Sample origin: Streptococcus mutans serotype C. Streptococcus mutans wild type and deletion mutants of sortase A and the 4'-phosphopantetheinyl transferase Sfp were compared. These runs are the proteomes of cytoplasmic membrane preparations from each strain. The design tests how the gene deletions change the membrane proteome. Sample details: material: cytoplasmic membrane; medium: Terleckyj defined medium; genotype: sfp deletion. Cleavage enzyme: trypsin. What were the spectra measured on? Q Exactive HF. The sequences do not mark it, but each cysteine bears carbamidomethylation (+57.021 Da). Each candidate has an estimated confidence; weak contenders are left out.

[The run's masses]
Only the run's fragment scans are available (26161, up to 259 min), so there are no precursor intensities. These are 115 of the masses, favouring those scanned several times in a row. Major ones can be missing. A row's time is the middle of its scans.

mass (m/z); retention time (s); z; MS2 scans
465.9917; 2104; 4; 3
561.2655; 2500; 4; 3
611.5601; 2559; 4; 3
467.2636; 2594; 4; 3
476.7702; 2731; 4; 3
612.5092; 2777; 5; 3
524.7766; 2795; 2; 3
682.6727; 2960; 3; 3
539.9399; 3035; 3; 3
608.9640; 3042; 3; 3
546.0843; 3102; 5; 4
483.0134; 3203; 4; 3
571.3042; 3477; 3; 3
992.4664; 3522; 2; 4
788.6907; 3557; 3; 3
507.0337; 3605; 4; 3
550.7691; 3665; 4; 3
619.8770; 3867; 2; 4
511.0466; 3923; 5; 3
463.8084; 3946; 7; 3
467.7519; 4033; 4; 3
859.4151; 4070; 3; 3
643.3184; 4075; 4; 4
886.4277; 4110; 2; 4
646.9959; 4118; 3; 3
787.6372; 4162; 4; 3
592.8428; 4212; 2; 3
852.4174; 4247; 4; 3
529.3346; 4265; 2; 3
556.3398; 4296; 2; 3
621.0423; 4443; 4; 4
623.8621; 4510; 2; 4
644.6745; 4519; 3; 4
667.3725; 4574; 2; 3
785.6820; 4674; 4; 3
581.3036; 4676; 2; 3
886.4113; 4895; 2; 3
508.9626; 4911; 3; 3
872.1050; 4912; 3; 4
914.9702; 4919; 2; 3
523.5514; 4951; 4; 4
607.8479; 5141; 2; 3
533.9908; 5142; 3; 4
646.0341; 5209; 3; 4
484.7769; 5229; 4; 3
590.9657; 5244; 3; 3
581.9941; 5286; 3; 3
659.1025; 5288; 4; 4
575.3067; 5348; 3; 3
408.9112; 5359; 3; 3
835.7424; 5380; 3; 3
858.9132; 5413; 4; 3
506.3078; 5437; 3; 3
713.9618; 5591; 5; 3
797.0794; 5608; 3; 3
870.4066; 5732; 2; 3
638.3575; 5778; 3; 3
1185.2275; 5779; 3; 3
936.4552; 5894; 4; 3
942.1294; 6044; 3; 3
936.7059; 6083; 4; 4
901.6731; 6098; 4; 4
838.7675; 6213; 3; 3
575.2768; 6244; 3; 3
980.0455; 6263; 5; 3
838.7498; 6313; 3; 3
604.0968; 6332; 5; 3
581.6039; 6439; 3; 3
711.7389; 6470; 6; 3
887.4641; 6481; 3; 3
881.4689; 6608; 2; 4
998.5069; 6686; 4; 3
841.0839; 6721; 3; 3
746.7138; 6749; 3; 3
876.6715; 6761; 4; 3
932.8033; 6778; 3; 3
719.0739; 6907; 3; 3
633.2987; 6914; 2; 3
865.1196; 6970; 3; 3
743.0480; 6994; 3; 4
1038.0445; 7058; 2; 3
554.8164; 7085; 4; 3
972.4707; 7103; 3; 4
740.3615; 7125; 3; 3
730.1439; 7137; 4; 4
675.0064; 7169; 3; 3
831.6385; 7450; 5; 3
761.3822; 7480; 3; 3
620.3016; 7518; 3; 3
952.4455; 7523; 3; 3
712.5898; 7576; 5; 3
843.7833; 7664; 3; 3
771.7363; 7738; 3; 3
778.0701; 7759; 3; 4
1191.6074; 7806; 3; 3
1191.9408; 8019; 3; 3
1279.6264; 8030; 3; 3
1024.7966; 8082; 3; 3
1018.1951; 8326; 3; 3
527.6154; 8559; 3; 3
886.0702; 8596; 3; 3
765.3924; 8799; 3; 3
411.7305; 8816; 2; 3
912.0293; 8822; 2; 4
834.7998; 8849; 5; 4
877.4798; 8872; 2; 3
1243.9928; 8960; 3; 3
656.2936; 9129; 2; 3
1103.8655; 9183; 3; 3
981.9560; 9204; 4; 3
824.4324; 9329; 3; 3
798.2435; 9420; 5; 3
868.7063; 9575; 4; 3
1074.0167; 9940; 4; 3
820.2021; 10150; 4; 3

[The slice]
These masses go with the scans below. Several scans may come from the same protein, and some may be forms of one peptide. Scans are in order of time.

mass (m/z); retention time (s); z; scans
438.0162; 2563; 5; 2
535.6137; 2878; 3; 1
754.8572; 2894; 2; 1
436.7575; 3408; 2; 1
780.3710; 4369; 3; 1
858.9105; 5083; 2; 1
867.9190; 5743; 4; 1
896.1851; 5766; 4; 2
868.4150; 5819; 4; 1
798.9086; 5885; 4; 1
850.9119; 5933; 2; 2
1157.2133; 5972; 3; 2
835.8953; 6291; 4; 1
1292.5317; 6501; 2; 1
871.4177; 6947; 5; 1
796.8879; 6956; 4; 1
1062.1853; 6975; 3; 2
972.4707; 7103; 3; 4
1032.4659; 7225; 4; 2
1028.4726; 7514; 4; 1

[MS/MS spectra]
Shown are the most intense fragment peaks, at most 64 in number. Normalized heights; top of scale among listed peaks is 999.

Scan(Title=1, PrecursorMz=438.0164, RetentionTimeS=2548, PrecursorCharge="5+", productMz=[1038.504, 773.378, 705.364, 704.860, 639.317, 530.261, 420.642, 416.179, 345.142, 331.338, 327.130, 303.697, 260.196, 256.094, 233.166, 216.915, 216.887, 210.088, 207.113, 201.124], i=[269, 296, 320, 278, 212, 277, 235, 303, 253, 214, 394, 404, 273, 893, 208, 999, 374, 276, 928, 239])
Peptide call: N[+0.9840]GTAAQSFLEKHQDKYGYK
Certainty: probable, 90%
From: ABC transporter substrate-binding protein/permease (IGS65_004085, A0AAX1K5A2)
Ions assigned: 530.261 (y4), 773.378 (y6), 1038.504 (y8), 704.860 (y11++), 345.142 (b4), 416.179 (b5), 639.317 (y10-H2O++), 256.094 (b3-H2O), 327.130 (b4-H2O), 705.364 (y11++ iso1)

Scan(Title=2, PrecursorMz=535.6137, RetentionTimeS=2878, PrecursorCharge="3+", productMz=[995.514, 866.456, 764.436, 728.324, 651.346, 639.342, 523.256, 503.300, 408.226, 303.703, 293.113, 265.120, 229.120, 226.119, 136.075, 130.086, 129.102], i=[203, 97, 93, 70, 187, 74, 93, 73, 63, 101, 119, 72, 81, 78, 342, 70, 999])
Peptide call: GSKYEYLIKDFNK
Certainty: probable, 90%
From: ABC transporter substrate-binding protein/permease (IGS65_004085, A0AAX1K5A2)
Ions assigned: 408.226 (y3), 523.256 (y4), 651.346 (y5), 764.436 (y6), 728.324 (b6), 129.102 (y1-H2O), 130.086 (y1-NH3), 136.075 (Y immonium)

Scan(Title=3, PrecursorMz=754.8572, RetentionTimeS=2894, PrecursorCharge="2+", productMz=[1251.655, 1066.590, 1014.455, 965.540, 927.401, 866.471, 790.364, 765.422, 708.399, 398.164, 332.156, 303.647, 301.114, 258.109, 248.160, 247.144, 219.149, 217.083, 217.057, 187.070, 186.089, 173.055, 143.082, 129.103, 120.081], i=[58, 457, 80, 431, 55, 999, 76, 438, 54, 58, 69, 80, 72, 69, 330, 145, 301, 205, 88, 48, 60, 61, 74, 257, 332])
Peptide call: VFTFSHTYYDTK
Certainty: probable, 90%
From: ABC transporter substrate-binding protein/permease (IGS65_004085, A0AAX1K5A2)
Ions assigned: 248.160 (y2), 790.364 (y6), 1014.455 (y8), 247.144 (b2), 129.103 (y1-H2O), 219.149 (a2), 120.081 (F immonium)
Likely co-fragmented peptide: AADGQTVTGGSILYR/2 at m/z 754.89, with 143.082 (b2), 258.109 (b3), 708.399 (y6), 765.422 (y7), 866.471 (y8), 965.540 (y9), 1066.590 (y10)

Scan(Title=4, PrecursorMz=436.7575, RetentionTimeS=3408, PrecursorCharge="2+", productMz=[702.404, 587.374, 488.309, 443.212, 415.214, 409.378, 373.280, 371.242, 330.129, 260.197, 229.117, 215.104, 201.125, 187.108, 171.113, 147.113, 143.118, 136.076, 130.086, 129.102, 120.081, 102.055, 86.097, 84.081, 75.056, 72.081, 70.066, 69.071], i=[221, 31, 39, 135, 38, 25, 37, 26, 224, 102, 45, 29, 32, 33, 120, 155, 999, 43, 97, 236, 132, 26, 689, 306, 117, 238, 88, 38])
Peptide call: GIDVDIIK
Certainty: secure, 99%
From: ABC transporter substrate-binding protein/permease (IGS65_004085, A0AAX1K5A2)
Ions assigned: 147.113 (y1), 260.197 (y2), 373.280 (y3), 488.309 (y4), 587.374 (y5), 702.404 (y6), 171.113 (b2), 129.102 (y1-H2O), 130.086 (y1-NH3), 143.118 (a2), 187.108 (internal DV-CO), 201.125 (internal ID-CO), 215.104 (internal DV), 229.117 (internal ID), 330.129 (internal DVD), 443.212 (internal IDVD), 72.081 (V immonium), 84.081 (K-NH3 immonium), 86.097 (L/I immonium)

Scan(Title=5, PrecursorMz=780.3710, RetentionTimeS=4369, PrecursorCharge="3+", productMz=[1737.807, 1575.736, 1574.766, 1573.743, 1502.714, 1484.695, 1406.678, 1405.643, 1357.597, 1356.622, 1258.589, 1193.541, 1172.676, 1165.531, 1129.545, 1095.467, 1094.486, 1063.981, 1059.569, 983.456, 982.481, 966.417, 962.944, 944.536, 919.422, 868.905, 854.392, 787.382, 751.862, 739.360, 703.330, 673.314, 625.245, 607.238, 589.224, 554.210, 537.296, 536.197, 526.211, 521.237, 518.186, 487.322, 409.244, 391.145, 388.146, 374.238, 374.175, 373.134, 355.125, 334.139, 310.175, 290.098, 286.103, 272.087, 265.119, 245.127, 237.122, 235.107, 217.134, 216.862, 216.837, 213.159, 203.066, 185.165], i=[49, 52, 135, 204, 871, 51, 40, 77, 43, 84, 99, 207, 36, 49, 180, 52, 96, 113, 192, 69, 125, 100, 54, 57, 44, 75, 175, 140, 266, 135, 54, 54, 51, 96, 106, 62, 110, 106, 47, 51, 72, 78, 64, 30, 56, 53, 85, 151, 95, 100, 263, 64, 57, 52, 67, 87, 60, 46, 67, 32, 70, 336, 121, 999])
Peptide call: IVSDSTYAPFEFKDSDQVYK
Certainty: secure, 99%
From: ABC transporter substrate-binding protein/permease (IGS65_004085, A0AAX1K5A2)
Ions assigned: 310.175 (y2), 409.244 (y3), 537.296 (y4), 739.360 (y6), 854.392 (y7), 982.481 (y8), 1129.545 (y9), 1258.589 (y10), 1405.643 (y11), 703.330 (y11++), 1502.714 (y12), 751.862 (y12++), 1573.743 (y13), 787.382 (y13++), 868.905 (y14++), 919.422 (y15++), 962.944 (y16++), 1063.981 (y18++), 213.159 (b2), 1484.695 (y12-H2O), 185.165 (a2), 203.066 (internal SD), 217.134 (internal PF-CO), 235.107 (internal YA), 237.122 (internal TY-CO), 245.127 (internal PF), 265.119 (internal TY), 272.087 (internal SDS-H2O), 290.098 (internal SDS), 391.145 (internal SDST), 521.237 (internal PFEF)

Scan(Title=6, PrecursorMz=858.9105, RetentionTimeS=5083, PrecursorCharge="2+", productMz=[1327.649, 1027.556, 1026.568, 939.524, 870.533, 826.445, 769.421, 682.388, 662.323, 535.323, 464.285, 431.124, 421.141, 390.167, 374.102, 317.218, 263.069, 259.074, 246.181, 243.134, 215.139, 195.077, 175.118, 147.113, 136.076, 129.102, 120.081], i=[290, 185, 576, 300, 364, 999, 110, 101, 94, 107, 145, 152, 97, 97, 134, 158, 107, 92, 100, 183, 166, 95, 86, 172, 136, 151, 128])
Peptide call: IEM[+15.9949]DGESIGSFAFAVK
Certainty: secure, 99%
From: ABC transporter substrate-binding protein/permease (IGS65_004085, A0AAX1K5A2)
Ions assigned: 147.113 (y1), 246.181 (y2), 317.218 (y3), 464.285 (y4), 535.323 (y5), 682.388 (y6), 769.421 (y7), 826.445 (y8), 939.524 (y9), 1026.568 (y10), 1327.649 (y13), 243.134 (b2), 390.167 (b3), 129.102 (y1-H2O), 215.139 (a2), 263.069 (internal M[+15.9949]D), 120.081 (F immonium)

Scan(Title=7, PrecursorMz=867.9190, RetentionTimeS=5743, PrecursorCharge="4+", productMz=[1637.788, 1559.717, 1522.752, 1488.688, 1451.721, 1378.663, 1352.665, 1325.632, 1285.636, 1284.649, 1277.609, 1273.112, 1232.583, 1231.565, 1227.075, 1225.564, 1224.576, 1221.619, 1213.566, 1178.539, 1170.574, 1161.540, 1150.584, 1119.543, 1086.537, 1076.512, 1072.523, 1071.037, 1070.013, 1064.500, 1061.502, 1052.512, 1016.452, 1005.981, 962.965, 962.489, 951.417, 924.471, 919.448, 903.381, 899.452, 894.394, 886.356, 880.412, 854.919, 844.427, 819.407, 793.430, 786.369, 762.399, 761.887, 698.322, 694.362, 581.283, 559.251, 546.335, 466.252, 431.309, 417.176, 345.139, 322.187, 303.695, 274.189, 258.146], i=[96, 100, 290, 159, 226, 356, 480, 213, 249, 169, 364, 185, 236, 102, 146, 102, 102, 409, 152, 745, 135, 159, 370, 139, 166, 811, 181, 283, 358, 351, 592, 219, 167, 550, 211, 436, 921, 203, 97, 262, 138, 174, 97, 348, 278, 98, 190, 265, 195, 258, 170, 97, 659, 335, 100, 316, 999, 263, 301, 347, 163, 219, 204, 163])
Peptide call: TENPGFDAALNTVQSSQADAVMAGMSITDDRKK
Certainty: secure, 99%
From: ABC transporter substrate-binding protein/permease (IGS65_004085, A0AAX1K5A2)
Ions assigned: 431.309 (y3), 546.335 (y4), 762.399 (y6), 1150.584 (y10), 1221.619 (y11), 1352.665 (y12), 1451.721 (y13), 1522.752 (y14), 761.887 (y14++), 1637.788 (y15), 819.407 (y15++), 854.919 (y16++), 1005.981 (y19++), 1070.013 (y20++), 1119.543 (y21++), 1227.075 (y23++), 345.139 (b3), 903.381 (b9), 1016.452 (b10), 1231.565 (b12), 1061.502 (y20-NH3++), 1161.540 (y22-NH3++), 886.356 (b9-NH3), 417.176 (internal PGFD), 559.251 (internal PGFDAA)
Likely co-fragmented peptide: ALHDNFSIKEGLMTTIHAYTGDQMVLDGPHR/4 at m/z 867.68, with 322.187 (b3), 466.252 (y4), 694.362 (y6), 698.322 (b6), 793.430 (y7), 924.471 (y8), 1224.576 (y11), 1488.688 (y13), 1559.717 (y14)

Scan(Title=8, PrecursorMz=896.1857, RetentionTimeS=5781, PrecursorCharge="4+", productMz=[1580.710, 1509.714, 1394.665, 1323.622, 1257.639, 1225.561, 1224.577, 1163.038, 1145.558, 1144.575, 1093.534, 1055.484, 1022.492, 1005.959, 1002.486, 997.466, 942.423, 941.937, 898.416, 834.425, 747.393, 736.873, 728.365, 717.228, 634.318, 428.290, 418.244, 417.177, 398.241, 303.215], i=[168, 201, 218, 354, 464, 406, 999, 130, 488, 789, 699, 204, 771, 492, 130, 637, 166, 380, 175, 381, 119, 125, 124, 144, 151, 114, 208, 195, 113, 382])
Peptide call: IKTENPGFDAALNTVQSSQADAVMAGMSITDDRK
Certainty: secure, 99%
From: ABC transporter substrate-binding protein/permease (IGS65_004085, A0AAX1K5A2)
Ions assigned: 303.215 (y2), 418.244 (y3), 634.318 (y5), 747.393 (y6), 834.425 (y7), 1022.492 (y9), 1093.534 (y10), 1224.577 (y11), 1323.622 (y12), 1394.665 (y13), 1509.714 (y14), 1580.710 (y15), 898.416 (y17++), 941.937 (y18++), 1005.959 (y19++), 1055.484 (y20++), 1163.038 (y22++), 1002.486 (b9), 1144.575 (b11), 1257.639 (b12), 736.873 (b14++), 997.466 (y19-NH3++), 728.365 (b14-NH3++), 417.177 (internal PGFD)

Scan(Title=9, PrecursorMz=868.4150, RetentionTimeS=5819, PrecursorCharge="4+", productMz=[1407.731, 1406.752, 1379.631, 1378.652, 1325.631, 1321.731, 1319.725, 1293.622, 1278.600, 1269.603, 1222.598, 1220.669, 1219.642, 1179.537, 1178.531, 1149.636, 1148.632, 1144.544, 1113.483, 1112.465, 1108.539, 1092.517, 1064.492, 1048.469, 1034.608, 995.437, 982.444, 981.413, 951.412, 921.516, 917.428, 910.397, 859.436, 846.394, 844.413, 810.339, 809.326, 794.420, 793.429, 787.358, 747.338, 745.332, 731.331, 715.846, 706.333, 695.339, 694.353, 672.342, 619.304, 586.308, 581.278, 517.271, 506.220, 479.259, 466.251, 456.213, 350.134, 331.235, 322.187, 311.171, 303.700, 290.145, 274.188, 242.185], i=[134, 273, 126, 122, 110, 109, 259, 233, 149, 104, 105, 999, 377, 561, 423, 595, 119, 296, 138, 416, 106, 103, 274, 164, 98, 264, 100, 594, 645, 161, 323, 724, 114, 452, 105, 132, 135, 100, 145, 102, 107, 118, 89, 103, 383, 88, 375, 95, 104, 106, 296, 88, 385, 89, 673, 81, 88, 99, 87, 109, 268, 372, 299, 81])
Peptide call: IKTENPGFDAALNTVQSSQADAVMAGM[+15.9949]SITDDR with an M+1 precursor
Certainty: favoured, 80%
Not ruled out: something unlisted [outside chance, 20%]
From: ABC transporter substrate-binding protein/permease (IGS65_004085, A0AAX1K5A2), if the peptide is right
Ions assigned: 290.145 (y2), 506.220 (y4), 619.304 (y5), 706.333 (y6), 910.397 (y8), 981.413 (y9), 1112.465 (y10), 242.185 (b2), 586.308 (b5), 1144.544 (b11), 846.394 (y8-CH4SO), 917.428 (y9-CH4SO), 1048.469 (y10-CH4SO)

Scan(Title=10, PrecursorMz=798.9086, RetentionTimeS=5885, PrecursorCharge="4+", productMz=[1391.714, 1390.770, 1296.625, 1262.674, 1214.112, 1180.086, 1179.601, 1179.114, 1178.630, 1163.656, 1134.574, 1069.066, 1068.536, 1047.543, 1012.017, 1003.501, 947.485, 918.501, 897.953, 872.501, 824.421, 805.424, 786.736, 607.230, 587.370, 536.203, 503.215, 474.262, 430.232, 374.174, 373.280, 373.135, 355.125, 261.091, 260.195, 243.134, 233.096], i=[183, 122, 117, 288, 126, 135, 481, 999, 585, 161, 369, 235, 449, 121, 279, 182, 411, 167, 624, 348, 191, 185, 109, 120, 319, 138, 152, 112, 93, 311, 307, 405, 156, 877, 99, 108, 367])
Relative to scan 4, the neutral mass is about 2320.10 Da heavier. The peaks in common include scan 4's y2, y3 and y5.
Peptide call: IVSDSTYAPFEFKDSDQVYKGIDVDIIK
Certainty: probable, 90%
From: ABC transporter substrate-binding protein/permease (IGS65_004085, A0AAX1K5A2)
Ions assigned: 260.195 (y2), 373.280 (y3), 587.370 (y5), 872.501 (y8), 1163.656 (y10), 1390.770 (y12), 1214.112 (y21++), 1047.543 (y18-H2O++)

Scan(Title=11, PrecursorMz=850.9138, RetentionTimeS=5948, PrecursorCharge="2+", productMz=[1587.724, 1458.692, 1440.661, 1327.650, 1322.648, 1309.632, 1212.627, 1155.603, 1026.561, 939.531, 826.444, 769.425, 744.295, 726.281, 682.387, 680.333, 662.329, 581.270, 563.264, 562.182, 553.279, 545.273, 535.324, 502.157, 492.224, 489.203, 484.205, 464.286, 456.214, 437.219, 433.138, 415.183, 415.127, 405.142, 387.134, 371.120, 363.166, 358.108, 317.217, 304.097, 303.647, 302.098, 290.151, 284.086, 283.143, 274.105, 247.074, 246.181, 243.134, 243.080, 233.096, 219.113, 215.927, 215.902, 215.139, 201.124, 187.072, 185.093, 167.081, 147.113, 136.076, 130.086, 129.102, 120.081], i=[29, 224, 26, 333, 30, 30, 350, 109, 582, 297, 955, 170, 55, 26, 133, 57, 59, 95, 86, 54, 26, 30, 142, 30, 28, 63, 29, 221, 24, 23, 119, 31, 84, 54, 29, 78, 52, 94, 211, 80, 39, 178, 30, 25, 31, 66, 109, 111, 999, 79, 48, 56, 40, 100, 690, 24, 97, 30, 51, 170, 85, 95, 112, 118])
Compared with scan 6, the neutral mass is about 15.99 Da lighter. Shared peaks include that scan's y4, y5, y6, y7, y8, y9, y10 and y13.
Peptide call: IEMDGESIGSFAFAVK
Certainty: secure, 99%
From: ABC transporter substrate-binding protein/permease (IGS65_004085, A0AAX1K5A2)
Ions assigned: 147.113 (y1), 246.181 (y2), 317.217 (y3), 464.286 (y4), 535.324 (y5), 682.387 (y6), 769.425 (y7), 826.444 (y8), 939.531 (y9), 1026.561 (y10), 1155.603 (y11), 1212.627 (y12), 1327.650 (y13), 1458.692 (y14), 1587.724 (y15), 243.134 (b2), 489.203 (b4), 129.102 (y1-H2O), 130.086 (y1-NH3), 1309.632 (y13-H2O), 215.139 (a2), 187.072 (internal GE), 201.124 (internal SI), 219.113 (internal FA), 247.074 (internal MD), 274.105 (internal GES), 284.086 (internal DGE-H2O), 290.151 (internal AFA), 302.098 (internal DGE), 304.097 (internal MDG), 363.166 (internal GSFA), 433.138 (internal EMDG), 437.219 (internal FAFA), 120.081 (F immonium)

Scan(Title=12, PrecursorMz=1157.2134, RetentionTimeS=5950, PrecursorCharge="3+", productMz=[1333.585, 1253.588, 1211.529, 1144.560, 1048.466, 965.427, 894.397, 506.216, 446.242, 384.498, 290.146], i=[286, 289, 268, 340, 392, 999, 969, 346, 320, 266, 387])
Peptide call: IKTENPGFDAALNTVQSSQADAVM[+15.9949]AGMSITDDR
Certainty: uncertain, 60%
Not ruled out: something unlisted [uncertain, 40%]
From: ABC transporter substrate-binding protein/permease (IGS65_004085, A0AAX1K5A2), if the peptide is right
Ions assigned: 290.146 (y2), 506.216 (y4), 894.397 (y8), 965.427 (y9), 1211.529 (y11), 1144.560 (b11), 1048.466 (y10-CH4SO)

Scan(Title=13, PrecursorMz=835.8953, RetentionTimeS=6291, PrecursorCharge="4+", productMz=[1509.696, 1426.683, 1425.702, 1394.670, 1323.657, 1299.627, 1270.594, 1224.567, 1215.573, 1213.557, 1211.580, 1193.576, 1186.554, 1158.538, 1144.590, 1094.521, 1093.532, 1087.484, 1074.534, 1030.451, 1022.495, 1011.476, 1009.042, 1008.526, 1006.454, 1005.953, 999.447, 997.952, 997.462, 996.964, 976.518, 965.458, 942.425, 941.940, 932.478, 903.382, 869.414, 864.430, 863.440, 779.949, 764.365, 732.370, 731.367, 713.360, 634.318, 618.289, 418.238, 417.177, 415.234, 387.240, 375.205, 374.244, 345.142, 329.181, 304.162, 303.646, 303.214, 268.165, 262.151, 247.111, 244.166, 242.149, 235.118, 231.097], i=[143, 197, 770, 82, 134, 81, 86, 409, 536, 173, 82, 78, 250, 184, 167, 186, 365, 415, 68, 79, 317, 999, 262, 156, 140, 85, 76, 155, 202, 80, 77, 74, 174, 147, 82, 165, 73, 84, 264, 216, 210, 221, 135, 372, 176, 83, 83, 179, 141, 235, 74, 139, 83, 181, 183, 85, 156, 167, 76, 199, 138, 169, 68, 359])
Relative to scan 7, this peptide measures about 128.09 Da lighter. Recurring here: that scan's b3 and b9. Shifted by that mass: scan 7's y3 to 303.214 (y2 here), y4 to 418.238 (y3 here), y6 to 634.318 (y5 here), y10 to 1022.495 (y9 here), y11 to 1093.532 (y10 here).
Peptide call: TENPGFDAALNTVQSSQADAVMAGMSITDDRK
Certainty: probable, 90%
From: ABC transporter substrate-binding protein/permease (IGS65_004085, A0AAX1K5A2)
Ions assigned: 303.214 (y2), 418.238 (y3), 634.318 (y5), 965.458 (y8), 1022.495 (y9), 1093.532 (y10), 1224.567 (y11), 1323.657 (y12), 1394.670 (y13), 1509.696 (y14), 941.940 (y18++), 1005.953 (y19++), 231.097 (b2), 345.142 (b3), 903.382 (b9), 996.964 (y19-H2O++), 997.462 (y19-NH3++), 999.447 (b10-NH3), 1213.557 (b12-H2O), 329.181 (internal LNT), 417.177 (internal PGFD), 1006.454 (y19++ iso1)

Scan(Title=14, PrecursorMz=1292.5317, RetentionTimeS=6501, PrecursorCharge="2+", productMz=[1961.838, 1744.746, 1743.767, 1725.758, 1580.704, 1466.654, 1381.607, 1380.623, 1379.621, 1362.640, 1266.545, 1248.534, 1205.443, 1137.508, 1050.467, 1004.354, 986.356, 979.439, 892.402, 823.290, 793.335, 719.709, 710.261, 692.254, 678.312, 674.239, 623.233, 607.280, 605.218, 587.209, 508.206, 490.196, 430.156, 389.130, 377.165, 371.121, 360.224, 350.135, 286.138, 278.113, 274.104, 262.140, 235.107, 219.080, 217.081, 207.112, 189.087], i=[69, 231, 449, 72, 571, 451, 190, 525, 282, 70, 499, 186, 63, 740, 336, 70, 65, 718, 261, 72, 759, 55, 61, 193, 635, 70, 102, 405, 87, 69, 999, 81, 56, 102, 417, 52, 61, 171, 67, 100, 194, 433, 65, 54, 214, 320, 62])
Peptide call: SFDTGDSMYNSLESASVDAVMDDK
Certainty: probable, 90%
From: ABC transporter substrate-binding protein/permease (IGS65_004085, A0AAX1K5A2)
Ions assigned: 262.140 (y2), 377.165 (y3), 607.280 (y5), 678.312 (y6), 793.335 (y7), 892.402 (y8), 979.439 (y9), 1050.467 (y10), 1137.508 (y11), 1266.545 (y12), 1379.621 (y13), 1466.654 (y14), 1580.704 (y15), 1743.767 (y16), 1961.838 (y18), 235.107 (b2), 350.135 (b3), 508.206 (b5), 623.233 (b6), 710.261 (b7), 1004.354 (b9), 1205.443 (b11), 1248.534 (y12-H2O), 1725.758 (y16-H2O), 490.196 (b5-H2O), 605.218 (b6-H2O), 692.254 (b7-H2O), 823.290 (b8-H2O), 986.356 (b9-H2O), 207.112 (a2), 189.087 (internal DT-CO), 217.081 (internal DT), 219.080 (internal SM), 274.104 (internal DTG), 278.113 (internal YN), 286.138 (internal VDA), 389.130 (internal DTGD)

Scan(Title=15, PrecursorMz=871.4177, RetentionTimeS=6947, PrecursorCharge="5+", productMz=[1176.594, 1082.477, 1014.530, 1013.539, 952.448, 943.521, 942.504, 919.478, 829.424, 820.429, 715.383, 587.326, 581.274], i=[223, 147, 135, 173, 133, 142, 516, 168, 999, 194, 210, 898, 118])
Peptide call: IKSFDTGDSMYNSLESASVDAVMDDKAVAQYAINQGQNLR with an M+1 precursor
Certainty: uncertain, 55%
Not ruled out: something unlisted [uncertain, 45%]
From: ABC transporter substrate-binding protein/permease (IGS65_004085, A0AAX1K5A2), if the peptide is right
Ions assigned: 587.326 (y5), 715.383 (y6), 829.424 (y7), 942.504 (y8), 1013.539 (y9), 1176.594 (y10), 1082.477 (b10)

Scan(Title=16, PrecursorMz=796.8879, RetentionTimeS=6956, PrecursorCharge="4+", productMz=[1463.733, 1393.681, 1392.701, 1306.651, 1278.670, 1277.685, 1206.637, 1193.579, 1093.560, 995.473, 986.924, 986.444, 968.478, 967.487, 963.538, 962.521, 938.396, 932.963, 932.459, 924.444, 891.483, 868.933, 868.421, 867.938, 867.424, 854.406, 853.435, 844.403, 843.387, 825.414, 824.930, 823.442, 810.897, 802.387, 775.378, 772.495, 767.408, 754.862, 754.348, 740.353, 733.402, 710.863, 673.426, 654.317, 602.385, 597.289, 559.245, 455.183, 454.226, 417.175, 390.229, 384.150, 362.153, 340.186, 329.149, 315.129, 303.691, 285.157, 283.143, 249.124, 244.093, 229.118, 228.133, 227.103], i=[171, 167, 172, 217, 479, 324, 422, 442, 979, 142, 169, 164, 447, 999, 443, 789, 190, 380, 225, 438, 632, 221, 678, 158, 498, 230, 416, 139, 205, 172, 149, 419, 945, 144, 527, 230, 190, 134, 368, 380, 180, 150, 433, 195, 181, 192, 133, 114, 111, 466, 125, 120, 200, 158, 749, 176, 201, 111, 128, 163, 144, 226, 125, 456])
Peptide call: MTFPGFDAAVNAVQSGQADALMAGTTVTKER
Certainty: probable, 90%
From: ABC transporter substrate-binding protein/permease (IGS65_004085, A0AAX1K5A2)
Ions assigned: 733.402 (y6), 891.483 (y8), 962.521 (y9), 1093.560 (y10), 1206.637 (y11), 1277.685 (y12), 1392.701 (y13), 1463.733 (y14), 824.930 (y16++), 868.421 (y17++), 932.459 (y18++), 938.396 (b9), 362.153 (b3-H2O), 315.129 (internal QAD), 417.175 (internal PGFD), 559.245 (internal PGFDAA), 932.963 (y18++ iso1)

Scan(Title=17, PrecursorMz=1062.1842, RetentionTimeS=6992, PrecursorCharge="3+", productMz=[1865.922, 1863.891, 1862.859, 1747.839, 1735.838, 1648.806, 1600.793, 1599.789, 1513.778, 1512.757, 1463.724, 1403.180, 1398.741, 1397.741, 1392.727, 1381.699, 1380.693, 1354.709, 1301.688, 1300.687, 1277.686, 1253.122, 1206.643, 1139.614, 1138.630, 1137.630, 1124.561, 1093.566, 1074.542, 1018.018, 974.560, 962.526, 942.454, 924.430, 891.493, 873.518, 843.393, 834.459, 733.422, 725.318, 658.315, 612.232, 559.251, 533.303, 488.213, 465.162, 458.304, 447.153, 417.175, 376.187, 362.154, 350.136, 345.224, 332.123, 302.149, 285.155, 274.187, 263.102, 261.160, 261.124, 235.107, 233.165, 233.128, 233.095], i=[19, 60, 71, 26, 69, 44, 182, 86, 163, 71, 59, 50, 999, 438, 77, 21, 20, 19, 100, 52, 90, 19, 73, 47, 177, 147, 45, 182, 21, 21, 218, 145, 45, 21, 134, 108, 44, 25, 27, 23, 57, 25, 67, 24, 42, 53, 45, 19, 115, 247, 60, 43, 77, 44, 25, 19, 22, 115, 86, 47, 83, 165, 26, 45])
The same neutral mass as scan 16, in a different charge state. Recurring here: scan 16's y8, y9, y10, y11, y12, y13 and y14.
Peptide call: MTFPGFDAAVNAVQSGQADALMAGTTVTKER
Certainty: secure, 99%
From: ABC transporter substrate-binding protein/permease (IGS65_004085, A0AAX1K5A2)
Ions assigned: 533.303 (y4), 733.422 (y6), 834.459 (y7), 891.493 (y8), 962.526 (y9), 1093.566 (y10), 1206.643 (y11), 1277.686 (y12), 1392.727 (y13), 1463.724 (y14), 1648.806 (y16), 1735.838 (y17), 1863.891 (y18), 1074.542 (y21++), 1403.180 (y28++), 233.095 (b2), 362.154 (b3-H2O), 285.155 (internal AVN), 302.149 (internal FPG), 417.175 (internal PGFD), 488.213 (internal PGFDA), 559.251 (internal PGFDAA)
Likely co-fragmented peptide: IFDFSDPYYTSNTLLAVR/2 at m/z 1061.53, with 261.160 (b2), 274.187 (y2), 345.224 (y3), 376.187 (b3), 725.318 (b6), 873.518 (y8), 974.560 (y9), 1137.630 (y10), 1300.687 (y11), 1397.741 (y12), 1512.757 (y13), 1599.789 (y14)

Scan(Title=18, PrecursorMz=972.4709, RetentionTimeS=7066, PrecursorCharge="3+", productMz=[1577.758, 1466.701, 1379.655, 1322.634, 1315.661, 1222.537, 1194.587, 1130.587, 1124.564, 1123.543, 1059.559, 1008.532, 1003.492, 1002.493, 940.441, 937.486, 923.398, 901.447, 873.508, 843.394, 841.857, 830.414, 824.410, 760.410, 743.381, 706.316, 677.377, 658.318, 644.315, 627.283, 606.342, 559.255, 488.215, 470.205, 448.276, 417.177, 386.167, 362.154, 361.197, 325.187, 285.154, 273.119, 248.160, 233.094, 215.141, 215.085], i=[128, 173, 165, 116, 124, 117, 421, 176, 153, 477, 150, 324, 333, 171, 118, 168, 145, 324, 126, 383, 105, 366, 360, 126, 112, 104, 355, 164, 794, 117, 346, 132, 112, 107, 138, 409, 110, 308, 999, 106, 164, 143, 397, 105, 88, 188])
Against scan 16, the neutral mass is about 269.13 Da lighter. Shifted by that mass: that scan's y10 to 824.410 (y8 here), y11 to 937.486 (y9 here), y12 to 1008.532 (y10 here), y14 to 1194.587 (y12 here).
Peptide call: MTFPGFDAAVNAVQSGQADALM[+15.9949]AGTTVTK
Certainty: probable, 90%
From: ABC transporter substrate-binding protein/permease (IGS65_004085, A0AAX1K5A2)
Ions assigned: 248.160 (y2), 448.276 (y4), 606.342 (y6), 677.377 (y7), 824.410 (y8), 937.486 (y9), 1008.532 (y10), 1123.543 (y11), 1194.587 (y12), 1322.634 (y13), 1379.655 (y14), 1466.701 (y15), 233.094 (b2), 1222.537 (b12), 760.410 (y8-CH4SO), 1059.559 (y11-CH4SO), 1577.758 (y16-NH3), 215.085 (b2-H2O), 362.154 (b3-H2O), 273.119 (internal QSG), 285.154 (internal AVN), 386.167 (internal QADA)

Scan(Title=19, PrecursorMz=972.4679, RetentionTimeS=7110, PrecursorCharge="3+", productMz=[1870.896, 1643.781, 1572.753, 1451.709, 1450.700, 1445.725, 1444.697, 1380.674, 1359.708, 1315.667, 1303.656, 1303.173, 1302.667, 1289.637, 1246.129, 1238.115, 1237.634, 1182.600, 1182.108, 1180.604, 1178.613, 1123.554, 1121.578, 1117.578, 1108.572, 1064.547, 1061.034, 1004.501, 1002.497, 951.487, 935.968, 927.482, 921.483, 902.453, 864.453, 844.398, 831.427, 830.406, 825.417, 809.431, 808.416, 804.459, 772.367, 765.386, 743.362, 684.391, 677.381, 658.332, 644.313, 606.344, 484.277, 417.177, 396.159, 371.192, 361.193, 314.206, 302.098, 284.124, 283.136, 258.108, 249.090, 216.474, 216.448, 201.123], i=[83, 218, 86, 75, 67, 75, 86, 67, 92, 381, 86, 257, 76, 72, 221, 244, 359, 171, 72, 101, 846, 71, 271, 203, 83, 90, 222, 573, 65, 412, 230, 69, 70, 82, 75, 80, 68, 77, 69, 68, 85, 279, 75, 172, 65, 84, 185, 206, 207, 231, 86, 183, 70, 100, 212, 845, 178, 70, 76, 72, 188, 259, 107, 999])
Peptide call: M[+15.9949]TFPGFDAAVNAVQSGQADALMAGTTVTK
Certainty: probable, 90%
From: ABC transporter substrate-binding protein/permease (IGS65_004085, A0AAX1K5A2)
Ions assigned: 606.344 (y6), 677.381 (y7), 808.416 (y8), 1178.613 (y12), 1450.700 (y15), 249.090 (b2), 396.159 (b3), 1289.637 (y13-NH3), 830.406 (y17-H2O++), 1451.709 (y15 iso1)

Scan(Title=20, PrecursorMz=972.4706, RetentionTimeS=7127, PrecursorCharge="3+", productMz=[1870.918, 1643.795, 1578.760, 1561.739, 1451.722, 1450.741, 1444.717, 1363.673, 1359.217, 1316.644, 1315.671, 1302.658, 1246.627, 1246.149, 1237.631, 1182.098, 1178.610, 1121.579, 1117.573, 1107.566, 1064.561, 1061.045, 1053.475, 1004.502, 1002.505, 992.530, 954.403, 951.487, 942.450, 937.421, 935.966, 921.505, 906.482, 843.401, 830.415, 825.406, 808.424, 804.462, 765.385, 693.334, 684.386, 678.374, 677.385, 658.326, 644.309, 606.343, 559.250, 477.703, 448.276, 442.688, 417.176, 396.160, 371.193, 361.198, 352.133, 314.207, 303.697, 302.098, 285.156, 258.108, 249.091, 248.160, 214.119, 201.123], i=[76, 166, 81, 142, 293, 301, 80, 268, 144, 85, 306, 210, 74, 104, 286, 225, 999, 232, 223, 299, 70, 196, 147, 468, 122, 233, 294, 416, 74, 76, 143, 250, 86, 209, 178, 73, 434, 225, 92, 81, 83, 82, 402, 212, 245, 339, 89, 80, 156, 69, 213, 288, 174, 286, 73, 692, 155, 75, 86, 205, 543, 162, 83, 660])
Same precursor as scan 18. A modification may sit on another residue here, which would move the fragments between the two sites. The peaks in common include scan 18's y2, y4, y6 and y7.
Peptide call: M[+15.9949]TFPGFDAAVNAVQSGQADALMAGTTVTK
Certainty: secure, 99%
From: ABC transporter substrate-binding protein/permease (IGS65_004085, A0AAX1K5A2)
Ions assigned: 248.160 (y2), 448.276 (y4), 606.343 (y6), 677.385 (y7), 808.424 (y8), 921.505 (y9), 992.530 (y10), 1107.566 (y11), 1178.610 (y12), 1363.673 (y14), 1450.741 (y15), 1578.760 (y16), 249.091 (b2), 396.160 (b3), 954.403 (b9), 1053.475 (b10), 1561.739 (y16-NH3), 830.415 (y17-H2O++), 258.108 (internal DAA), 285.156 (internal AVN), 371.193 (internal ADAL), 417.176 (internal PGFD), 559.250 (internal PGFDAA)

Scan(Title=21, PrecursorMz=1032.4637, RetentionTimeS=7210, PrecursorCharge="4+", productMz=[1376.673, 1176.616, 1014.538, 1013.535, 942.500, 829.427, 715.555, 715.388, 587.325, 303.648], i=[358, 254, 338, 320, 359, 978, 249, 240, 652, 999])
Peptide call: SFDTGDSMYNSLESASVDAVM[+15.9949]DDKAVAQYAINQGQNLR
Certainty: outside chance, 30%
Not ruled out: SFDTGDSM[+15.9949]YNSLESASVDAVMDDKAVAQYAINQGQNLR [outside chance, 30%]; something unlisted [uncertain, 40%]
The site of the modification is ambiguous.
From: ABC transporter substrate-binding protein/permease (IGS65_004085, A0AAX1K5A2), if the peptide is right
Ions assigned, assuming the first: 587.325 (y5), 715.388 (y6), 829.427 (y7), 942.500 (y8), 1013.535 (y9), 1176.616 (y10), 1014.538 (y9 iso1)

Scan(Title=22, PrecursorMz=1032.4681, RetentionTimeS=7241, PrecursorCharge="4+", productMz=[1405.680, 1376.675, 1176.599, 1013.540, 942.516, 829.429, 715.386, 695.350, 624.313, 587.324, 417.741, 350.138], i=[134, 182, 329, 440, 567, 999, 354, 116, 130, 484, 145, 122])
Peptide call: SFDTGDSMYNSLESASVDAVM[+15.9949]DDKAVAQYAINQGQNLR
Certainty: outside chance, 30%
Not ruled out: SFDTGDSM[+15.9949]YNSLESASVDAVMDDKAVAQYAINQGQNLR [outside chance, 30%]; something unlisted [uncertain, 40%]
The site of the modification is ambiguous.
From: ABC transporter substrate-binding protein/permease (IGS65_004085, A0AAX1K5A2), if the peptide is right
Ions assigned, assuming the first: 587.324 (y5), 715.386 (y6), 829.429 (y7), 942.516 (y8), 1013.540 (y9), 1176.599 (y10), 350.138 (b3)

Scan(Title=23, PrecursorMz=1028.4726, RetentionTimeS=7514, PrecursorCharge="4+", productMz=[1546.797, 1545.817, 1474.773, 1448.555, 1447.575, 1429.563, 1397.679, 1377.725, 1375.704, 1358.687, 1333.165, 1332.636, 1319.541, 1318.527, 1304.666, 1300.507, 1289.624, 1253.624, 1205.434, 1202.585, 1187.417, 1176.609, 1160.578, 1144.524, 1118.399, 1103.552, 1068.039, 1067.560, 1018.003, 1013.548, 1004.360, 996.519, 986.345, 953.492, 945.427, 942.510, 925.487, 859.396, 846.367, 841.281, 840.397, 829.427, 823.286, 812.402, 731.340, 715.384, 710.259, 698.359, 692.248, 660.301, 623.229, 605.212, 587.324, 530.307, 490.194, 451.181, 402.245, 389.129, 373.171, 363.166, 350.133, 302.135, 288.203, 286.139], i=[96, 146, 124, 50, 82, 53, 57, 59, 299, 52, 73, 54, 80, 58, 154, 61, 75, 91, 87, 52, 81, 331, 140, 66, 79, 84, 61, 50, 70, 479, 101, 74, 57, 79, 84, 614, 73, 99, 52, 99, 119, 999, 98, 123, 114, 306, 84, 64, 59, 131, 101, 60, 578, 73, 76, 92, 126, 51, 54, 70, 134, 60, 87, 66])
Compared with scan 14, this peptide measures about 1526.81 Da heavier. Shared peaks include that scan's b3, b6, b7, b9 and b11.
Peptide call: SFDTGDSMYNSLESASVDAVMDDKAVAQYAINQGQNLR
Certainty: secure, 99%
From: ABC transporter substrate-binding protein/permease (IGS65_004085, A0AAX1K5A2)
Ions assigned: 288.203 (y2), 402.245 (y3), 530.307 (y4), 587.324 (y5), 715.384 (y6), 829.427 (y7), 942.510 (y8), 1013.548 (y9), 1176.609 (y10), 1304.666 (y11), 1375.704 (y12), 1474.773 (y13), 1545.817 (y14), 1018.003 (y18++), 1160.578 (y21++), 1253.624 (y23++), 350.133 (b3), 451.181 (b4), 623.229 (b6), 710.259 (b7), 1004.360 (b9), 1118.399 (b10), 1205.434 (b11), 1318.527 (b12), 1447.575 (b13), 698.359 (y6-NH3), 812.402 (y7-NH3), 925.487 (y8-NH3), 996.519 (y9-NH3), 1358.687 (y12-NH3), 490.194 (b5-H2O), 605.212 (b6-H2O), 692.248 (b7-H2O), 823.286 (b8-H2O), 986.345 (b9-H2O), 1187.417 (b11-H2O), 1300.507 (b12-H2O), 1429.563 (b13-H2O), 286.139 (internal VDA), 302.135 (internal SVD), 363.166 (internal AQY), 373.171 (internal ASVD), 389.129 (internal DTGD), 1319.541 (b12 iso1)

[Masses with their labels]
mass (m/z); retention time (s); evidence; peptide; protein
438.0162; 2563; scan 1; N[+0.9840]GTAAQSFLEKHQDKYGYK; ABC transporter substrate-binding protein/permease (A0AAX1K5A2)
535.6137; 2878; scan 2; GSKYEYLIKDFNK; ABC transporter substrate-binding protein/permease (A0AAX1K5A2)
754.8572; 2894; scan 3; VFTFSHTYYDTK; ABC transporter substrate-binding protein/permease (A0AAX1K5A2)
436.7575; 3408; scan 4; GIDVDIIK; ABC transporter substrate-binding protein/permease (A0AAX1K5A2)
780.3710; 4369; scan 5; IVSDSTYAPFEFKDSDQVYK; ABC transporter substrate-binding protein/permease (A0AAX1K5A2)
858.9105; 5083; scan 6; IEM[+15.9949]DGESIGSFAFAVK; ABC transporter substrate-binding protein/permease (A0AAX1K5A2)
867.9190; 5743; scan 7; TENPGFDAALNTVQSSQADAVMAGMSITDDRKK; ABC transporter substrate-binding protein/permease (A0AAX1K5A2)
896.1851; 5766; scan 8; IKTENPGFDAALNTVQSSQADAVMAGMSITDDRK; ABC transporter substrate-binding protein/permease (A0AAX1K5A2)
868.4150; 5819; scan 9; IKTENPGFDAALNTVQSSQADAVMAGM[+15.9949]SITDDR with an M+1 precursor (uncertain); ABC transporter substrate-binding protein/permease (A0AAX1K5A2), if the peptide is right
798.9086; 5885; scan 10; IVSDSTYAPFEFKDSDQVYKGIDVDIIK; ABC transporter substrate-binding protein/permease (A0AAX1K5A2)
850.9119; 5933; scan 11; IEMDGESIGSFAFAVK; ABC transporter substrate-binding protein/permease (A0AAX1K5A2)
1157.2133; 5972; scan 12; IKTENPGFDAALNTVQSSQADAVM[+15.9949]AGMSITDDR (uncertain); ABC transporter substrate-binding protein/permease (A0AAX1K5A2), if the peptide is right
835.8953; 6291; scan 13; TENPGFDAALNTVQSSQADAVMAGMSITDDRK; ABC transporter substrate-binding protein/permease (A0AAX1K5A2)
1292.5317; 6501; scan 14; SFDTGDSMYNSLESASVDAVMDDK; ABC transporter substrate-binding protein/permease (A0AAX1K5A2)
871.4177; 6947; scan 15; IKSFDTGDSMYNSLESASVDAVMDDKAVAQYAINQGQNLR with an M+1 precursor (uncertain); ABC transporter substrate-binding protein/permease (A0AAX1K5A2), if the peptide is right
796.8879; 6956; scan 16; MTFPGFDAAVNAVQSGQADALMAGTTVTKER; ABC transporter substrate-binding protein/permease (A0AAX1K5A2)
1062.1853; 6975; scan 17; MTFPGFDAAVNAVQSGQADALMAGTTVTKER; ABC transporter substrate-binding protein/permease (A0AAX1K5A2)
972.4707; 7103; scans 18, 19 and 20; M[+15.9949]TFPGFDAAVNAVQSGQADALMAGTTVTK; ABC transporter substrate-binding protein/permease (A0AAX1K5A2)
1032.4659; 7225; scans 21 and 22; SFDTGDSMYNSLESASVDAVM[+15.9949]DDKAVAQYAINQGQNLR (only a guess); ABC transporter substrate-binding protein/permease (A0AAX1K5A2), if the peptide is right
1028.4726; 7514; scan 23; SFDTGDSMYNSLESASVDAVMDDKAVAQYAINQGQNLR; ABC transporter substrate-binding protein/permease (A0AAX1K5A2)

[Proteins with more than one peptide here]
- Scans 1, 2, 3, 4, 5, 6, 7, 8, 10, 11, 13, 14, 16, 17, 18, 19, 20 and 23: 14 peptides of ABC transporter substrate-binding protein/permease (IGS65_004085, A0AAX1K5A2). These scans cover residues 30-57, 69-99, 102-113, 139-157, 160-213, 215-227 and 314-348 of its 728 residues. Scans 9, 12, 15, 21 and 22 may belong here too.